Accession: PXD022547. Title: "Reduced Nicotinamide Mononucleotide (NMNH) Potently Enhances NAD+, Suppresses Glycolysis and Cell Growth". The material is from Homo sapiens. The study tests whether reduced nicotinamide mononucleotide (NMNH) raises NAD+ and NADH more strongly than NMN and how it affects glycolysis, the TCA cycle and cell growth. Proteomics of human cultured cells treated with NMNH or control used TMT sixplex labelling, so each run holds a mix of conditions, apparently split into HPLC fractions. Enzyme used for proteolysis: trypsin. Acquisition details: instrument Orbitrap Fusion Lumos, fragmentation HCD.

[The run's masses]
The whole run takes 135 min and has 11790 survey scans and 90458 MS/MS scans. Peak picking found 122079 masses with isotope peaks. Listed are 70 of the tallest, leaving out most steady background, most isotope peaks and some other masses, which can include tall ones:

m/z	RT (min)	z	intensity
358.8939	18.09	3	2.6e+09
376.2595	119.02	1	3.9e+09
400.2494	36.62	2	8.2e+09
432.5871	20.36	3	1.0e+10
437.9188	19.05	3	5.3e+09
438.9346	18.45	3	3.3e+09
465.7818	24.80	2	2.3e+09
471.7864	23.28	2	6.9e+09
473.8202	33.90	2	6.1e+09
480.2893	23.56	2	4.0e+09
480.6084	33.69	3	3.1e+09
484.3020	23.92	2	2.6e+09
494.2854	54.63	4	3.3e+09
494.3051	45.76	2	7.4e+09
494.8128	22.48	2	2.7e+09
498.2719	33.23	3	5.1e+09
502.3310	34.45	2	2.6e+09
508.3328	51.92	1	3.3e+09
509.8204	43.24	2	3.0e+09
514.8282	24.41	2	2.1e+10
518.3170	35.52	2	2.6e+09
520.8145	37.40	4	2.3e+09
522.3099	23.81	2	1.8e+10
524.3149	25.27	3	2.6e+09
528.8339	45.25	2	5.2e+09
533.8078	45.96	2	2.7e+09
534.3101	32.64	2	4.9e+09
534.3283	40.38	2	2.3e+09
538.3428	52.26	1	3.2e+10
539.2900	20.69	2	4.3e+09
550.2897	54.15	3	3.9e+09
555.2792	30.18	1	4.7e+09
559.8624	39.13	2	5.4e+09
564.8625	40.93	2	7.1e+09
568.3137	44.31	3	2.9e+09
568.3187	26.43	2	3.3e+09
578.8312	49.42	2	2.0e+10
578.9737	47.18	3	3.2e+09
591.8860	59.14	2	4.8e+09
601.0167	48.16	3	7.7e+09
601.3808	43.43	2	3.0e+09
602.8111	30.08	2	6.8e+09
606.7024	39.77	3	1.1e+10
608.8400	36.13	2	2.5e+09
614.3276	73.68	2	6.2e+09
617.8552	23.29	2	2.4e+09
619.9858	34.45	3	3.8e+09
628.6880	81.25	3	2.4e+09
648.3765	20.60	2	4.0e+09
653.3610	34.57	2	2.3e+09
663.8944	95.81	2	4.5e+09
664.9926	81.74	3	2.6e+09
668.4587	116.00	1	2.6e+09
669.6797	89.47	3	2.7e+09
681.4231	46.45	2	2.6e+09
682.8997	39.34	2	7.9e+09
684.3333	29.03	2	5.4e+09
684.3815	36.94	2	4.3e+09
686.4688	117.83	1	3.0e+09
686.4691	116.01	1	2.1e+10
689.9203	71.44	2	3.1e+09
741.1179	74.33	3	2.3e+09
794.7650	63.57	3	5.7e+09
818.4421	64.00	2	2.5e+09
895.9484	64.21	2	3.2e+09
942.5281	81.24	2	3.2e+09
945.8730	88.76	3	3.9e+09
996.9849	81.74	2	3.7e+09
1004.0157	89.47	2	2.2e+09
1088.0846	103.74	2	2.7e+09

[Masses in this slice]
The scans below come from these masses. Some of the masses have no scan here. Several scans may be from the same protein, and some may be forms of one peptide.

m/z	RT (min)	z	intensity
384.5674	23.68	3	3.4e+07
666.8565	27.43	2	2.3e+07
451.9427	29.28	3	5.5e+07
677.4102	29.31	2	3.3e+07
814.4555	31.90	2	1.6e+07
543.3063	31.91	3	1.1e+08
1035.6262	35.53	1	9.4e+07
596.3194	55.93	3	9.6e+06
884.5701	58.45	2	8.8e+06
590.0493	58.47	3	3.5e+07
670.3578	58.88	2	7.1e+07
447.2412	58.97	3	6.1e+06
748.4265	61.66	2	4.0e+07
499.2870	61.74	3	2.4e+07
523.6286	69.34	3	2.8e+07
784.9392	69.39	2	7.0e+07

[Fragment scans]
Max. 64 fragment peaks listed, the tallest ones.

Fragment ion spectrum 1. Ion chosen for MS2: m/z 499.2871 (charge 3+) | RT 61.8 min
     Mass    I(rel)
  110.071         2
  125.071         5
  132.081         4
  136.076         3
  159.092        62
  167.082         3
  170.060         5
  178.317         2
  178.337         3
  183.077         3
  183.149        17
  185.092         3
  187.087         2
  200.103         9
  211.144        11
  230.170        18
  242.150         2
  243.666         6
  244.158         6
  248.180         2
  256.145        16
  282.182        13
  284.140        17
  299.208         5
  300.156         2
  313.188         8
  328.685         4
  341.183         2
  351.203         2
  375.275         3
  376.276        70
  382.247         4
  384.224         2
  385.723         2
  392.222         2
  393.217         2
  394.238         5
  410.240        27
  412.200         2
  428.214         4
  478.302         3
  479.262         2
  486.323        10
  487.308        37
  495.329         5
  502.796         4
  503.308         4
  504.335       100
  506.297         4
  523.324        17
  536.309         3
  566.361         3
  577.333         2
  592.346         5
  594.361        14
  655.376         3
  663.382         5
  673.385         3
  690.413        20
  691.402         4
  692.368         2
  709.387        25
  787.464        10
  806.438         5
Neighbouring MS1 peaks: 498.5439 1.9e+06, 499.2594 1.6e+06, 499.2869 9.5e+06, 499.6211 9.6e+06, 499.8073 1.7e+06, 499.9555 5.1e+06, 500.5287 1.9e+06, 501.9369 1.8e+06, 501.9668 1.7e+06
Annotation: 376.28 [y1], 504.34 [y2], 690.41 [y3], 787.46 [y4], 394.24 [y4++], 211.14 [b2], 282.18 [b3], 410.24 [b4], 523.32 [b5], 594.36 [b6], 709.39 [b7], 806.44 [b8], 486.32 [y2-H2O], 487.31 [y2-NH3], 244.16 [y2-NH3++], 673.39 [y3-NH3], 385.72 [y4-NH3++], 393.22 [b4-NH3], 506.30 [b5-NH3], 577.33 [b6-NH3], 692.37 [b7-NH3], 183.15 [a2], 382.25 [a4], 495.33 [a5], 200.10 [internal AQ], 242.15 [internal QL], 256.15 [internal PW-CO], 284.14 [internal PW], 300.16 [internal LAD], 313.19 [internal LAQ], 384.22 [internal AQLA], 412.20 [internal PWQ], 428.21 [internal QLAD], 159.09 [immonium W], 230.17 [tag ion]
Interpretation: PLAQLADPWQK[TMT6plex] (0.99)
Protein: Ribosomal protein S6 kinase alpha-3 (RPS6KA3, P51812)

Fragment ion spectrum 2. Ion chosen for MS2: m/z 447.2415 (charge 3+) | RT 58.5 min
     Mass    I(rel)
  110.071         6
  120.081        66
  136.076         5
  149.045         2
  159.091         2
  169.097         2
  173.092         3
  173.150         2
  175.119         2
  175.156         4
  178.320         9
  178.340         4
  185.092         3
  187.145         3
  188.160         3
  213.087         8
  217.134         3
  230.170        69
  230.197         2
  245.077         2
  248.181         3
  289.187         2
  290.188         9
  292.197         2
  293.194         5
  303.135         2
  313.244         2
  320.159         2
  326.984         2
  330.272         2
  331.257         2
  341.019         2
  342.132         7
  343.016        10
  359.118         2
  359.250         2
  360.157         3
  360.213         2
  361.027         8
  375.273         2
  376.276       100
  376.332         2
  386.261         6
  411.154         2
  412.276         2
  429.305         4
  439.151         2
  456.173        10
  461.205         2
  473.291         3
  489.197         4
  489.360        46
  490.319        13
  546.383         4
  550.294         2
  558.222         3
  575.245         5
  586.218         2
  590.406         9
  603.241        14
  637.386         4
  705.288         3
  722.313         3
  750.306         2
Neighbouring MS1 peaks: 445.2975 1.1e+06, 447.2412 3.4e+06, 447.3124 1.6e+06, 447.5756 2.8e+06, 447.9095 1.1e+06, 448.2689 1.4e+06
Annotation: 376.28 [y1], 489.36 [y2], 590.41 [y3], 360.16 [b3], 489.20 [b4], 603.24 [b5], 750.31 [b6], 359.25 [y1-NH3], 586.22 [b5-NH3], 217.13 [a2], 461.21 [a4], 575.25 [a5], 722.31 [a6], 185.09 [internal PD-CO], 213.09 [internal PD], 245.08 [internal DE], 342.13 [internal PDE], 359.12 [internal DEN], 456.17 [internal PDEN], 120.08 [immonium F], 230.17 [tag ion]
Interpretation: FPDENFTLK[TMT6plex] (0.99)
Protein: Peptidyl-prolyl cis-trans isomerase F, mitochondrial (PPIF, P30405)

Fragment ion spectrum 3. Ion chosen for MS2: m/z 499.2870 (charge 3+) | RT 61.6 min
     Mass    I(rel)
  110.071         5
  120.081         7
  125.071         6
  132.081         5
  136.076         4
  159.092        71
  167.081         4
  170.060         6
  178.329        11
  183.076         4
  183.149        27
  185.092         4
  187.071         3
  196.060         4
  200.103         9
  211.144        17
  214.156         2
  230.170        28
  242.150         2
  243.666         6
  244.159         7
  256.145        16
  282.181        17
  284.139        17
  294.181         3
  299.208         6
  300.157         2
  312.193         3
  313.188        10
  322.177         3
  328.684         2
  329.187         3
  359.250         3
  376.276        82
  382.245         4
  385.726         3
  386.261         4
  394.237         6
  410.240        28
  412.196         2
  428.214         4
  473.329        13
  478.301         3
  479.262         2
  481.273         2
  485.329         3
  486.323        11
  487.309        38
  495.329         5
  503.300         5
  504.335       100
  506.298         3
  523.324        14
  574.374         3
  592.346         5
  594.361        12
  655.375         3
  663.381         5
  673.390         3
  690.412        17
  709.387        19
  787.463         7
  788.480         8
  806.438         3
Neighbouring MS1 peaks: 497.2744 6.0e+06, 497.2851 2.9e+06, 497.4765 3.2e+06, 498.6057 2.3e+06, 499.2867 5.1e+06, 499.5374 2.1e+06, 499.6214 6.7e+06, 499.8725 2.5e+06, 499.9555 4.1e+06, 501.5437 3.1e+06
The same precursor as scan 1 and at about the same time. Shared peaks include that scan's b6, b7, b8, y1, y2, y3, y4 and y4++.
Annotation: 376.28 [y1], 504.34 [y2], 690.41 [y3], 787.46 [y4], 394.24 [y4++], 211.14 [b2], 282.18 [b3], 410.24 [b4], 523.32 [b5], 594.36 [b6], 709.39 [b7], 806.44 [b8], 359.25 [y1-NH3], 486.32 [y2-H2O], 487.31 [y2-NH3], 244.16 [y2-NH3++], 673.39 [y3-NH3], 385.73 [y4-NH3++], 506.30 [b5-NH3], 183.15 [a2], 382.25 [a4], 495.33 [a5], 187.07 [internal AD], 200.10 [internal AQ], 214.16 [internal QL-CO], 242.15 [internal QL], 256.15 [internal PW-CO], 284.14 [internal PW], 300.16 [internal LAD], 313.19 [internal LAQ], 412.20 [internal PWQ], 428.21 [internal QLAD], 159.09 [immonium W], 230.17 [tag ion]
Interpretation: PLAQLADPWQK[TMT6plex] (0.99)
Protein: Ribosomal protein S6 kinase alpha-3 (RPS6KA3, P51812)

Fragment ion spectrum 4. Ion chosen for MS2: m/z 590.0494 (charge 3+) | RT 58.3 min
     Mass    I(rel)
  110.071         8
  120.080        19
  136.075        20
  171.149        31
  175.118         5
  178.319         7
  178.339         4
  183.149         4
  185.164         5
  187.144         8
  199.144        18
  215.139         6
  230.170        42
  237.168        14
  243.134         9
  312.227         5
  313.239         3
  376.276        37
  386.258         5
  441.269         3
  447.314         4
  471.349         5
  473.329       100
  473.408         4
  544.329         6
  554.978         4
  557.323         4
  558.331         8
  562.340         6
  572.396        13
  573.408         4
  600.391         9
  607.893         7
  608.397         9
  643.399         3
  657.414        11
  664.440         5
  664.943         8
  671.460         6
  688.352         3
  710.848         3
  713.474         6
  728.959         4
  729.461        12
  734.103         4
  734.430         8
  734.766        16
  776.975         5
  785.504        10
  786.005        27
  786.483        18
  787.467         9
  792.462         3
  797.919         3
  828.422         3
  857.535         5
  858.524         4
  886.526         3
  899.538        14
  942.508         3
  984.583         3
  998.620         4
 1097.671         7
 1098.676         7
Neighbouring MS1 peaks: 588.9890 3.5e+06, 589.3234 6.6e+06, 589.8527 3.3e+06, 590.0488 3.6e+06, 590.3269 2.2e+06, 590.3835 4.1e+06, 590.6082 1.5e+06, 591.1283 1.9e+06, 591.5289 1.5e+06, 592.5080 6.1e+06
Annotation: 376.28 [y1], 473.33 [y2], 237.17 [y2++], 572.40 [y3], 671.46 [y4], 786.48 [y5], 857.54 [y6], 607.89 [y7++], 664.44 [y8++], 728.96 [y9++], 785.50 [y10++], 199.14 [b2], 312.23 [b3], 441.27 [b4], 1097.67 [b8], 776.98 [y10-NH3++], 171.15 [a2], 215.14 [internal LE-CO], 243.13 [internal LE], 471.35 [internal LK[TMT6plex]], 544.33 [internal K[TMT6plex]AD], 600.39 [internal ELK[TMT6plex]], 643.40 [internal K[TMT6plex]ADV], 657.41 [internal LK[TMT6plex]AD], 713.47 [internal LELK[TMT6plex]], 230.17 [tag ion], 608.40 [y7++ isotope], 1098.68 [b8 isotope]
Interpretation: VVLELK[TMT6plex]ADVVPK[TMT6plex] (0.99)
Protein: Peptidyl-prolyl cis-trans isomerase F, mitochondrial (PPIF, P30405)

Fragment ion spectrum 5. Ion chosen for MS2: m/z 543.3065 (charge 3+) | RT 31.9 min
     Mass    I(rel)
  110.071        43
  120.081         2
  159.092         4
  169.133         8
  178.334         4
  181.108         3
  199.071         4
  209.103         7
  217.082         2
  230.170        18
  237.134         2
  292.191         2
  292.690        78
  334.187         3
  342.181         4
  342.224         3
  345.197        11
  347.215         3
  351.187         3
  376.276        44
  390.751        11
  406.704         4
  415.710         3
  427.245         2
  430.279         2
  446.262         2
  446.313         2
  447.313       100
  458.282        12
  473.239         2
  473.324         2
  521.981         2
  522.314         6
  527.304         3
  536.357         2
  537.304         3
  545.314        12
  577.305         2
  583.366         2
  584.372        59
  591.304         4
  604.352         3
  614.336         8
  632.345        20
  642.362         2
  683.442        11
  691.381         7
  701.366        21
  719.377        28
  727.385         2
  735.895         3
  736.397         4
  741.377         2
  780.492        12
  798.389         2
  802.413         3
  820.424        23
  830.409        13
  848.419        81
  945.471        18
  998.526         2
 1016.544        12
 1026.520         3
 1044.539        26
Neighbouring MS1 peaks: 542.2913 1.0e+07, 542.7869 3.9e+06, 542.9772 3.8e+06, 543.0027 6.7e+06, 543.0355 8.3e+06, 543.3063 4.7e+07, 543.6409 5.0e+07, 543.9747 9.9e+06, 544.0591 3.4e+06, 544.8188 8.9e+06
Annotation: 376.28 [y1], 447.31 [y2], 584.37 [y3], 292.69 [y3++], 683.44 [y4], 342.22 [y4++], 780.49 [y5], 390.75 [y5++], 642.36 [y10++], 345.20 [b1], 458.28 [b2], 545.31 [b3], 632.35 [b4], 719.38 [b5], 848.42 [b6], 945.47 [b7], 1044.54 [b8], 591.30 [b9++], 446.26 [y6-H2O++], 577.31 [y9-NH3++], 527.30 [b3-H2O], 614.34 [b4-H2O], 701.37 [b5-H2O], 830.41 [b6-H2O], 604.35 [a4], 691.38 [a5], 820.42 [a6], 1016.54 [a8], 537.30 [p-H2O+++], 181.11 [internal HA-CO], 199.07 [internal SE-H2O], 209.10 [internal HA], 217.08 [internal SE], 237.13 [internal VH], 334.19 [internal PVH], 110.07 [immonium H], 230.17 [tag ion]
Interpretation: [TMT6plex]-DLSSSEPVHAK[TMT6plex] (0.99)
Protein: Nucleolar complex protein 3 homolog (NOC3L, Q8WTT2)

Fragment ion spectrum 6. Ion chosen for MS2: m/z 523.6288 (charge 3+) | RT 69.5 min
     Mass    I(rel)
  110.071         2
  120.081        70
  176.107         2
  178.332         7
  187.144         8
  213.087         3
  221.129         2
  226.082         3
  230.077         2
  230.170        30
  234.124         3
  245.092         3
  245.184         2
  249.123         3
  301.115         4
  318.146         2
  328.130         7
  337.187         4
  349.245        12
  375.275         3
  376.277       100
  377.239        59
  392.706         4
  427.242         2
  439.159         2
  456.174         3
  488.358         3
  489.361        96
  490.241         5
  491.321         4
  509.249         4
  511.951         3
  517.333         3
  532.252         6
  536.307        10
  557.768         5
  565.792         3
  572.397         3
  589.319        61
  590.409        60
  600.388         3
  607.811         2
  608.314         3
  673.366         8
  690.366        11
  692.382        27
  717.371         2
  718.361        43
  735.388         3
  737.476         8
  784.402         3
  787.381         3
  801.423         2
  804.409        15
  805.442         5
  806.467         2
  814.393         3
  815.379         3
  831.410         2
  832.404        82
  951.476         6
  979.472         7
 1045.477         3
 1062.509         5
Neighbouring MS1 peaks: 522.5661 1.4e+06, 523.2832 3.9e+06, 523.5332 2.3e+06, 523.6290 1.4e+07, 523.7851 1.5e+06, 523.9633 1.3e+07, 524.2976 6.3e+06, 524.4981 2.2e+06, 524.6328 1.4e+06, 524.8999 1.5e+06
Compared with scan 2, the neutral mass is about 229.16 Da heavier. Shared peaks include scan 2's y1, y2 and y3. Moved by the same mass: that scan's b3 to 589.32, b4 to 718.36, b5 to 832.40, b6 to 979.47.
Annotation: 376.28 [y1], 489.36 [y2], 245.18 [y2++], 590.41 [y3], 737.48 [y4], 377.24 [b1], 589.32 [b3], 718.36 [b4], 832.40 [b5], 979.47 [b6], 572.40 [y3-H2O], 814.39 [b5-H2O], 815.38 [b5-NH3], 1062.51 [b7-H2O], 349.25 [a1], 690.37 [a4], 804.41 [a5], 951.48 [a6], 213.09 [internal PD], 221.13 [internal FT-CO], 249.12 [internal FT], 456.17 [internal PDEN], 120.08 [immonium F], 230.17 [tag ion]
Interpretation: [TMT6plex]-FPDENFTLK[TMT6plex] (0.99)
Protein: Peptidyl-prolyl cis-trans isomerase F, mitochondrial (PPIF, P30405)

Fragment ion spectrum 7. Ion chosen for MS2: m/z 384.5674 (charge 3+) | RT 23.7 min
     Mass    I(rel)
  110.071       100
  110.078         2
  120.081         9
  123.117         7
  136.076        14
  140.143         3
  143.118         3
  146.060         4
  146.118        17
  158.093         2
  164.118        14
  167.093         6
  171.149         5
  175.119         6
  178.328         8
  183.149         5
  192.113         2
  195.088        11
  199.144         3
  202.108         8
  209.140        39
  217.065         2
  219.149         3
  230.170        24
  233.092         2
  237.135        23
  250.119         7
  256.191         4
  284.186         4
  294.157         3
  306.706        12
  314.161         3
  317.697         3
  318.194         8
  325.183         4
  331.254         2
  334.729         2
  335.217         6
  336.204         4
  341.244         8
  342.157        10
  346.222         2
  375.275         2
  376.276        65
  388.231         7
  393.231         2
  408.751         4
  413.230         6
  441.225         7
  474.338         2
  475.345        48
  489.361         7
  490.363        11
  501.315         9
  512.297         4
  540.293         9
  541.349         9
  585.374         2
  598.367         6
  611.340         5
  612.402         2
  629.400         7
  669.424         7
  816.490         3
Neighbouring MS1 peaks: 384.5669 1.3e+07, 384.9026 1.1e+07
Annotation: 376.28 [y1], 475.35 [y2], 612.40 [y3], 306.71 [y3++], 669.42 [y4], 335.22 [y4++], 816.49 [y5], 408.75 [y5++], 237.14 [b2], 336.20 [b3], 540.29 [b5], 318.19 [b3-H2O], 209.14 [a2], 512.30 [a5], 167.09 [internal GH-CO], 171.15 [internal VV-CO], 195.09 [internal GH], 199.14 [internal VV], 294.16 [internal GHV], 342.16 [internal FGH], 441.23 [internal VFGH], 110.07 [immonium H], 120.08 [immonium F], 230.17 [tag ion]
Interpretation: HVVFGHVK[TMT6plex] (0.99)
Protein: Peptidyl-prolyl cis-trans isomerase F, mitochondrial (PPIF, P30405)

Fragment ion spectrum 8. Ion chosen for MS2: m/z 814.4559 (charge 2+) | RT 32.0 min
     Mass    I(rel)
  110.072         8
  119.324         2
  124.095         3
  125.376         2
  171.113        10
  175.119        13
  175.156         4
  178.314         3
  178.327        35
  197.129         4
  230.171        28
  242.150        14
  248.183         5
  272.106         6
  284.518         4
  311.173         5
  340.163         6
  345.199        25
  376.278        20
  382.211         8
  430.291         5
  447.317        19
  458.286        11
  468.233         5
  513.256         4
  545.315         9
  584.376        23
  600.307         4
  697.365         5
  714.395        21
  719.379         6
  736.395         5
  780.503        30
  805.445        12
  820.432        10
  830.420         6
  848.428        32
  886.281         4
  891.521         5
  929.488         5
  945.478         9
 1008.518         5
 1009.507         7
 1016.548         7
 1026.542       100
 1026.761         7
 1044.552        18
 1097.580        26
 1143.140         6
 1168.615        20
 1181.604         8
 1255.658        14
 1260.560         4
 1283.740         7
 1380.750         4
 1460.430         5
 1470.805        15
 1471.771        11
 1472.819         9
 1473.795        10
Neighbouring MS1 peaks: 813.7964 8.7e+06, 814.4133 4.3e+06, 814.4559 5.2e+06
Same neutral mass as scan 5, at another charge and at about the same time. Shared peaks include scan 5's b5, b6, b7, b8, y1, y2, y3 and y5.
Annotation: 376.28 [y1], 447.32 [y2], 584.38 [y3], 780.50 [y5], 1283.74 [y10], 345.20 [b1], 458.29 [b2], 545.32 [b3], 719.38 [b5], 848.43 [b6], 945.48 [b7], 1044.55 [b8], 1181.60 [b9], 891.52 [y6-H2O], 830.42 [b6-H2O], 1026.54 [b8-H2O], 430.29 [a2], 820.43 [a6], 1016.55 [a8], 805.45 [p-H2O++], 197.13 [internal PV], 110.07 [immonium H], 230.17 [tag ion]
Interpretation: [TMT6plex]-DLSSSEPVHAK[TMT6plex] (0.99)
Protein: Nucleolar complex protein 3 homolog (NOC3L, Q8WTT2)

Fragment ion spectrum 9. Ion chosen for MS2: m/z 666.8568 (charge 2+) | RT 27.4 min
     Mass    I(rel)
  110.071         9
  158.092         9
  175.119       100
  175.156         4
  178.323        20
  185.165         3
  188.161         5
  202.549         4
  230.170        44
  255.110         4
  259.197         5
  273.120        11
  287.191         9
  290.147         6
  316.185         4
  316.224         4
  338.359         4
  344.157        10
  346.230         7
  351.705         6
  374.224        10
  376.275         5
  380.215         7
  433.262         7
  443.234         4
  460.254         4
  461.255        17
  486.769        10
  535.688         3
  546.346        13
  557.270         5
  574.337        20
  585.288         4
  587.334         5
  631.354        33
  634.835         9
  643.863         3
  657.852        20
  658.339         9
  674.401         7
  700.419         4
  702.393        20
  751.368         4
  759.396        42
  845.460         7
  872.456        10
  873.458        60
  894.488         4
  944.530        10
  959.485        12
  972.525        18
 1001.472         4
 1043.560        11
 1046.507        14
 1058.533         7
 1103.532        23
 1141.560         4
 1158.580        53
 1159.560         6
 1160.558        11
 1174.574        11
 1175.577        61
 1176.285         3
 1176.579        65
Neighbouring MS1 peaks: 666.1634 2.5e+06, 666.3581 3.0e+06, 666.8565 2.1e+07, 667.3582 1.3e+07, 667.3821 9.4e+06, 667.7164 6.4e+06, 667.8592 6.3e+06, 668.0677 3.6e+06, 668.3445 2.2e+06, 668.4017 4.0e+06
Annotation: 175.12 [y1], 290.15 [y2], 460.25 [y4], 872.46 [y9], 959.49 [y10], 1046.51 [y11], 287.19 [b1], 374.22 [b2], 461.26 [b3], 574.34 [b4], 631.35 [b5], 702.39 [b6], 873.46 [b8], 972.53 [b9], 1043.56 [b10], 1158.58 [b11], 158.09 [y1-NH3], 273.12 [y2-NH3], 344.16 [y3-NH3], 557.27 [y5-NH3], 1141.56 [b11-NH3], 259.20 [a1], 346.23 [a2], 433.26 [a3], 546.35 [a4], 674.40 [a6], 845.46 [a8], 944.53 [a9], 657.85 [p-H2O++], 658.34 [p-NH3++], 230.17 [tag ion]
Interpretation: [TMT6plex]-GSSLGAGNVADR (0.99)
Protein: ATPase family gene 2 protein homolog A (AFG2A, Q8NB90)

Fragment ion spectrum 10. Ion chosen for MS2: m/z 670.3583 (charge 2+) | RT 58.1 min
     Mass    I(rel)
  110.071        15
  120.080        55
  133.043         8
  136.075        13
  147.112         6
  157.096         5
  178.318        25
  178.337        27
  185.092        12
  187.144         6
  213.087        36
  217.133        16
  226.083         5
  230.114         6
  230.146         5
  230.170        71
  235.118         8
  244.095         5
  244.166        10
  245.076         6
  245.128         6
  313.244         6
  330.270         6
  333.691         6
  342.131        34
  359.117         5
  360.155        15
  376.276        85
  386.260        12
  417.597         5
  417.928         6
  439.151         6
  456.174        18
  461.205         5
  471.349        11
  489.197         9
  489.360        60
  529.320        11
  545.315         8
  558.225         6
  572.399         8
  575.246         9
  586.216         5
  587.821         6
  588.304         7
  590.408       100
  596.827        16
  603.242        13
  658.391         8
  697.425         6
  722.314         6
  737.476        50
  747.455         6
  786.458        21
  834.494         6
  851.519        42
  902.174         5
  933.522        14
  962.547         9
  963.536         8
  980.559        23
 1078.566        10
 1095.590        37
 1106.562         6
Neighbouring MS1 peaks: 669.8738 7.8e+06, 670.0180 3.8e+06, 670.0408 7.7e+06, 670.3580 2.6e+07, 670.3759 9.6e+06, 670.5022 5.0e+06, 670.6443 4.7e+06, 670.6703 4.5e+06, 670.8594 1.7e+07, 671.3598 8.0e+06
The same neutral mass as scan 2, in a different charge state and at about the same time. Shared peaks include scan 2's b3, b4, b5, y1, y2 and y3.
Annotation: 376.28 [y1], 489.36 [y2], 590.41 [y3], 737.48 [y4], 851.52 [y5], 980.56 [y6], 1095.59 [y7], 596.83 [y8++], 245.13 [b2], 360.16 [b3], 489.20 [b4], 603.24 [b5], 471.35 [y2-H2O], 572.40 [y3-H2O], 834.49 [y5-NH3], 962.55 [y6-H2O], 963.54 [y6-NH3], 1078.57 [y7-NH3], 587.82 [y8-H2O++], 586.22 [b5-NH3], 217.13 [a2], 461.21 [a4], 575.25 [a5], 185.09 [internal PD-CO], 213.09 [internal PD], 226.08 [internal EN-H2O], 244.10 [internal EN], 245.08 [internal DE], 342.13 [internal PDE], 359.12 [internal DEN], 456.17 [internal PDEN], 120.08 [immonium F], 230.17 [tag ion]
Interpretation: FPDENFTLK[TMT6plex] (0.99)
Protein: Peptidyl-prolyl cis-trans isomerase F, mitochondrial (PPIF, P30405)

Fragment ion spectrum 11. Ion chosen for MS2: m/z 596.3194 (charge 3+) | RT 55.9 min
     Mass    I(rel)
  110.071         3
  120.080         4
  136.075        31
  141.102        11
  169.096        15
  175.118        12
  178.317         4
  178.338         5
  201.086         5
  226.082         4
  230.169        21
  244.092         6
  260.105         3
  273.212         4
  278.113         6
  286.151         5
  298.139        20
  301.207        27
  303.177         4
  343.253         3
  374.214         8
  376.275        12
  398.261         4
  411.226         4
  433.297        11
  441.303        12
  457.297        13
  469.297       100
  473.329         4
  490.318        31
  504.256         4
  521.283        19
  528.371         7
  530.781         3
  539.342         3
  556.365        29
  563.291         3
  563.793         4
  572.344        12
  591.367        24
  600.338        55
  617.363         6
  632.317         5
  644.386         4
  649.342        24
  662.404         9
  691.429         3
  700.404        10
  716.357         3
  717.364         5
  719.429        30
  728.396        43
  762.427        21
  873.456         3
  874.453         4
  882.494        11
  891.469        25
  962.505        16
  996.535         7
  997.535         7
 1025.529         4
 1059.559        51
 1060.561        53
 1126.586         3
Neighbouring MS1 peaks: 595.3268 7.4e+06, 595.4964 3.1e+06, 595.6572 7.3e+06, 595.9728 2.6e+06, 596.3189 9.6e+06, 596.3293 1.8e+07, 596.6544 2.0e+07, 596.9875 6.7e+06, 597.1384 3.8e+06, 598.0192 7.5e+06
Annotation: 175.12 [y1], 303.18 [y2], 374.21 [y3], 521.28 [y4], 649.34 [y5], 762.43 [y6], 891.47 [y7], 962.51 [y8], 1059.56 [y9], 301.21 [b1], 398.26 [b2], 469.30 [b3], 600.34 [b4], 728.40 [b5], 1025.53 [b8], 286.15 [y2-NH3], 504.26 [y4-NH3], 632.32 [y5-NH3], 873.46 [y7-H2O], 273.21 [a1], 441.30 [a3], 572.34 [a4], 700.40 [a5], 997.54 [a8], 141.10 [internal PA-CO], 169.10 [internal PA], 201.09 [internal AE], 260.11 [internal MQ], 298.14 [internal PAE], 411.23 [internal PAEI], 120.08 [immonium F], 230.17 [tag ion], 1060.56 [y9 isotope]
Interpretation: [TMT6plex]-APAMQPAEIQFAQR (0.99)
Protein: Ribosomal RNA processing protein 1 homolog B (RRP1B, Q14684)
Probably mixed in: [TMT6plex]-INVYYNEATGGK[TMT6plex] [z=3] - 376.28 [y1], 433.30 [y2], 457.30 [b2], 490.32 [y3], 556.37 [b3], 591.37 [y4], 662.40 [y5], 719.43 [b4], 882.49 [b5], 996.54 [b6]

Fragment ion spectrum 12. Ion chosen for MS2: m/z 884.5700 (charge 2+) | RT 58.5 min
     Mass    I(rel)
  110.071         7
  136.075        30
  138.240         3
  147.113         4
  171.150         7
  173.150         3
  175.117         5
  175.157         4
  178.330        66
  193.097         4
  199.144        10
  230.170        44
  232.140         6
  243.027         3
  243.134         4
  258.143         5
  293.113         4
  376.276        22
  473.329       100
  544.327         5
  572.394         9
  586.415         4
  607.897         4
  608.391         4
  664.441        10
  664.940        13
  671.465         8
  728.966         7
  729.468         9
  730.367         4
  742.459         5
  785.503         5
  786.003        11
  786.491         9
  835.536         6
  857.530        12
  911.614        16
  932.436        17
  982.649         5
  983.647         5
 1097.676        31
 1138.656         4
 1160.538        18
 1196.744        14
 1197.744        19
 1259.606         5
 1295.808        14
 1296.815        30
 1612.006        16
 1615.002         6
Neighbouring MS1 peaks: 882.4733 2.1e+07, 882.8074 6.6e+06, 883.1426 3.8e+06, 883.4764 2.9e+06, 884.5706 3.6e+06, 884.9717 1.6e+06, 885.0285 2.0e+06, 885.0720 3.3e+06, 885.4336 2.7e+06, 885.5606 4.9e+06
Same neutral mass as scan 4, at another charge and at about the same time. Recurring here: scan 4's y3, y4, y5, y6, y7++, y8++, y9++ and y10++.
Annotation: 376.28 [y1], 473.33 [y2], 572.39 [y3], 671.47 [y4], 786.49 [y5], 857.53 [y6], 607.90 [y7++], 664.44 [y8++], 728.97 [y9++], 785.50 [y10++], 199.14 [b2], 911.61 [b6], 982.65 [b7], 1097.68 [b8], 1196.74 [b9], 1295.81 [b10], 171.15 [a2], 243.13 [internal LE], 544.33 [internal K[TMT6plex]AD], 230.17 [tag ion], 664.94 [y8++ isotope], 729.47 [y9++ isotope], 983.65 [b7 isotope], 1197.74 [b9 isotope]
Interpretation: VVLELK[TMT6plex]ADVVPK[TMT6plex] (0.99)
Protein: Peptidyl-prolyl cis-trans isomerase F, mitochondrial (PPIF, P30405)

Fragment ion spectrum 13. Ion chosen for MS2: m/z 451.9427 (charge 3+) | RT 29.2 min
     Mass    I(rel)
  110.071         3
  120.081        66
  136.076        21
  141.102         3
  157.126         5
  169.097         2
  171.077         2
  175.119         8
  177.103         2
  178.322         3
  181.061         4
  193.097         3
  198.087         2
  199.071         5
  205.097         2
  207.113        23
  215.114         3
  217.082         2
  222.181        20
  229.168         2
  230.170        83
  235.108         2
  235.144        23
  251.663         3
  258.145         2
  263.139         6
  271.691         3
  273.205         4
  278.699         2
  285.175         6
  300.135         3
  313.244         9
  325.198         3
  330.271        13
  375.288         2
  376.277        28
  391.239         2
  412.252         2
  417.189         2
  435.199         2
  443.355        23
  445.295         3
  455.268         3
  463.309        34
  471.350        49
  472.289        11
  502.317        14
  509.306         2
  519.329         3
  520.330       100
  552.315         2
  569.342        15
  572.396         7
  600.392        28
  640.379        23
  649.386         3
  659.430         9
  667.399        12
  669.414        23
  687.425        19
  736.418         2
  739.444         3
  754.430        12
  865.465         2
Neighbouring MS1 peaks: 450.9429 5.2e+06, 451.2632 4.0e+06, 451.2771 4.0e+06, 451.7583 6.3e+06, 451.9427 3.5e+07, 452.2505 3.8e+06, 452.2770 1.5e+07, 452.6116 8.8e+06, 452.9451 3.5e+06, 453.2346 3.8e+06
Annotation: 376.28 [y1], 463.31 [y2], 520.33 [y3], 667.40 [y4], 754.43 [y5], 471.35 [b2], 600.39 [b3], 687.43 [b4], 445.30 [y2-H2O], 502.32 [y3-H2O], 251.66 [y3-H2O++], 649.39 [y4-H2O], 325.20 [y4-H2O++], 736.42 [y5-H2O], 865.47 [y6-H2O], 669.41 [b4-H2O], 330.27 [a1], 443.36 [a2], 572.40 [a3], 659.43 [a4], 177.10 [internal FG-CO], 199.07 [internal ES-H2O], 205.10 [internal FG], 207.11 [internal SF-CO], 217.08 [internal ES], 235.11 [internal SF], 120.08 [immonium F], 230.17 [tag ion]
Interpretation: K[TMT6plex]IESFGSK[TMT6plex] (0.95)
Protein: Peptidyl-prolyl cis-trans isomerase F, mitochondrial (PPIF, P30405)

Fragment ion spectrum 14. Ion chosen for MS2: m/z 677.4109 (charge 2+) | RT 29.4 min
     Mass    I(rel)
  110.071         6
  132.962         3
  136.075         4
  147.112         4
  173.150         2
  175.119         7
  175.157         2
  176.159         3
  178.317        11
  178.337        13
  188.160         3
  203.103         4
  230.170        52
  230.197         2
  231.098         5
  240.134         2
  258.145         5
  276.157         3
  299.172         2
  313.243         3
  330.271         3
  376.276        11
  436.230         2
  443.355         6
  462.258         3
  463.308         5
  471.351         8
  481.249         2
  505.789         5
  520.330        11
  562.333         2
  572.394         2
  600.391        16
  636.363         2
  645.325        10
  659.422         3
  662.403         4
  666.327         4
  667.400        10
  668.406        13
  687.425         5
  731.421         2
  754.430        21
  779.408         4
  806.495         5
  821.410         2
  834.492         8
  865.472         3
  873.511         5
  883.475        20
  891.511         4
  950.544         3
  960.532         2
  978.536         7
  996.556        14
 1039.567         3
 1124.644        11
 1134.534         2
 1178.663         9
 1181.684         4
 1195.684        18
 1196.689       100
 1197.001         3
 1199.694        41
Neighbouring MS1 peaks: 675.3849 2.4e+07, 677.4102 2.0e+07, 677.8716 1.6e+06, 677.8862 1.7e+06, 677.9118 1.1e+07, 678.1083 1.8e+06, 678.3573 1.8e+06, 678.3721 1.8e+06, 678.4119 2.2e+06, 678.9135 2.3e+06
The same neutral mass as scan 13, at another charge and at about the same time. The peaks in common include that scan's b2, b3, b4, y1, y2, y3, y4 and y5.
Annotation: 376.28 [y1], 463.31 [y2], 520.33 [y3], 667.40 [y4], 754.43 [y5], 883.48 [y6], 996.56 [y7], 471.35 [b2], 600.39 [b3], 687.43 [b4], 834.49 [b5], 891.51 [b6], 873.51 [b6-H2O], 960.53 [b7-H2O], 330.27 [a1], 443.36 [a2], 572.39 [a3], 806.50 [a5], 668.41 [p-H2O++], 230.17 [tag ion]
Interpretation: K[TMT6plex]IESFGSK[TMT6plex] (0.55); alternatively [TMT6plex]-KIESFGSK[TMT6plex] (0.45)
The site of the modification is ambiguous.
Protein: Peptidyl-prolyl cis-trans isomerase F, mitochondrial (PPIF, P30405)

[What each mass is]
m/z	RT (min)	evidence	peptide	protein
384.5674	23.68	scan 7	HVVFGHVK[TMT6plex]	PPIF
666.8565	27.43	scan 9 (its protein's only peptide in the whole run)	[TMT6plex]-GSSLGAGNVADR	AFG2A (rests on one peptide)
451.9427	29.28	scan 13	K[TMT6plex]IESFGSK[TMT6plex]	PPIF
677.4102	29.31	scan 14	K[TMT6plex]IESFGSK[TMT6plex] (site uncertain)	PPIF
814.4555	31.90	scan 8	[TMT6plex]-DLSSSEPVHAK[TMT6plex]	NOC3L
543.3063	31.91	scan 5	[TMT6plex]-DLSSSEPVHAK[TMT6plex]	NOC3L
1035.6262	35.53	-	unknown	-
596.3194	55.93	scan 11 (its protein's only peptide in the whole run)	[TMT6plex]-APAMQPAEIQFAQR	RRP1B (rests on one peptide)
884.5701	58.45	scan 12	VVLELK[TMT6plex]ADVVPK[TMT6plex]	PPIF
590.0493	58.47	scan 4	VVLELK[TMT6plex]ADVVPK[TMT6plex]	PPIF
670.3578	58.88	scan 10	FPDENFTLK[TMT6plex]	PPIF
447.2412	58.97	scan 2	FPDENFTLK[TMT6plex]	PPIF
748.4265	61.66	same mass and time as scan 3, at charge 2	PLAQLADPWQK[TMT6plex]	RPS6KA3
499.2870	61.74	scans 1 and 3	PLAQLADPWQK[TMT6plex]	RPS6KA3
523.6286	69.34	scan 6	[TMT6plex]-FPDENFTLK[TMT6plex]	PPIF
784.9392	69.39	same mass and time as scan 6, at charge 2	[TMT6plex]-FPDENFTLK[TMT6plex]	PPIF

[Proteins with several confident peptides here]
- Scans 2, 4, 6, 7, 10, 12, 13 and 14: 4 peptides of Peptidyl-prolyl cis-trans isomerase F, mitochondrial (PPIF, P30405). These scans cover residues 62-73, 125-133, 168-175 and 183-190 of its 207 residues.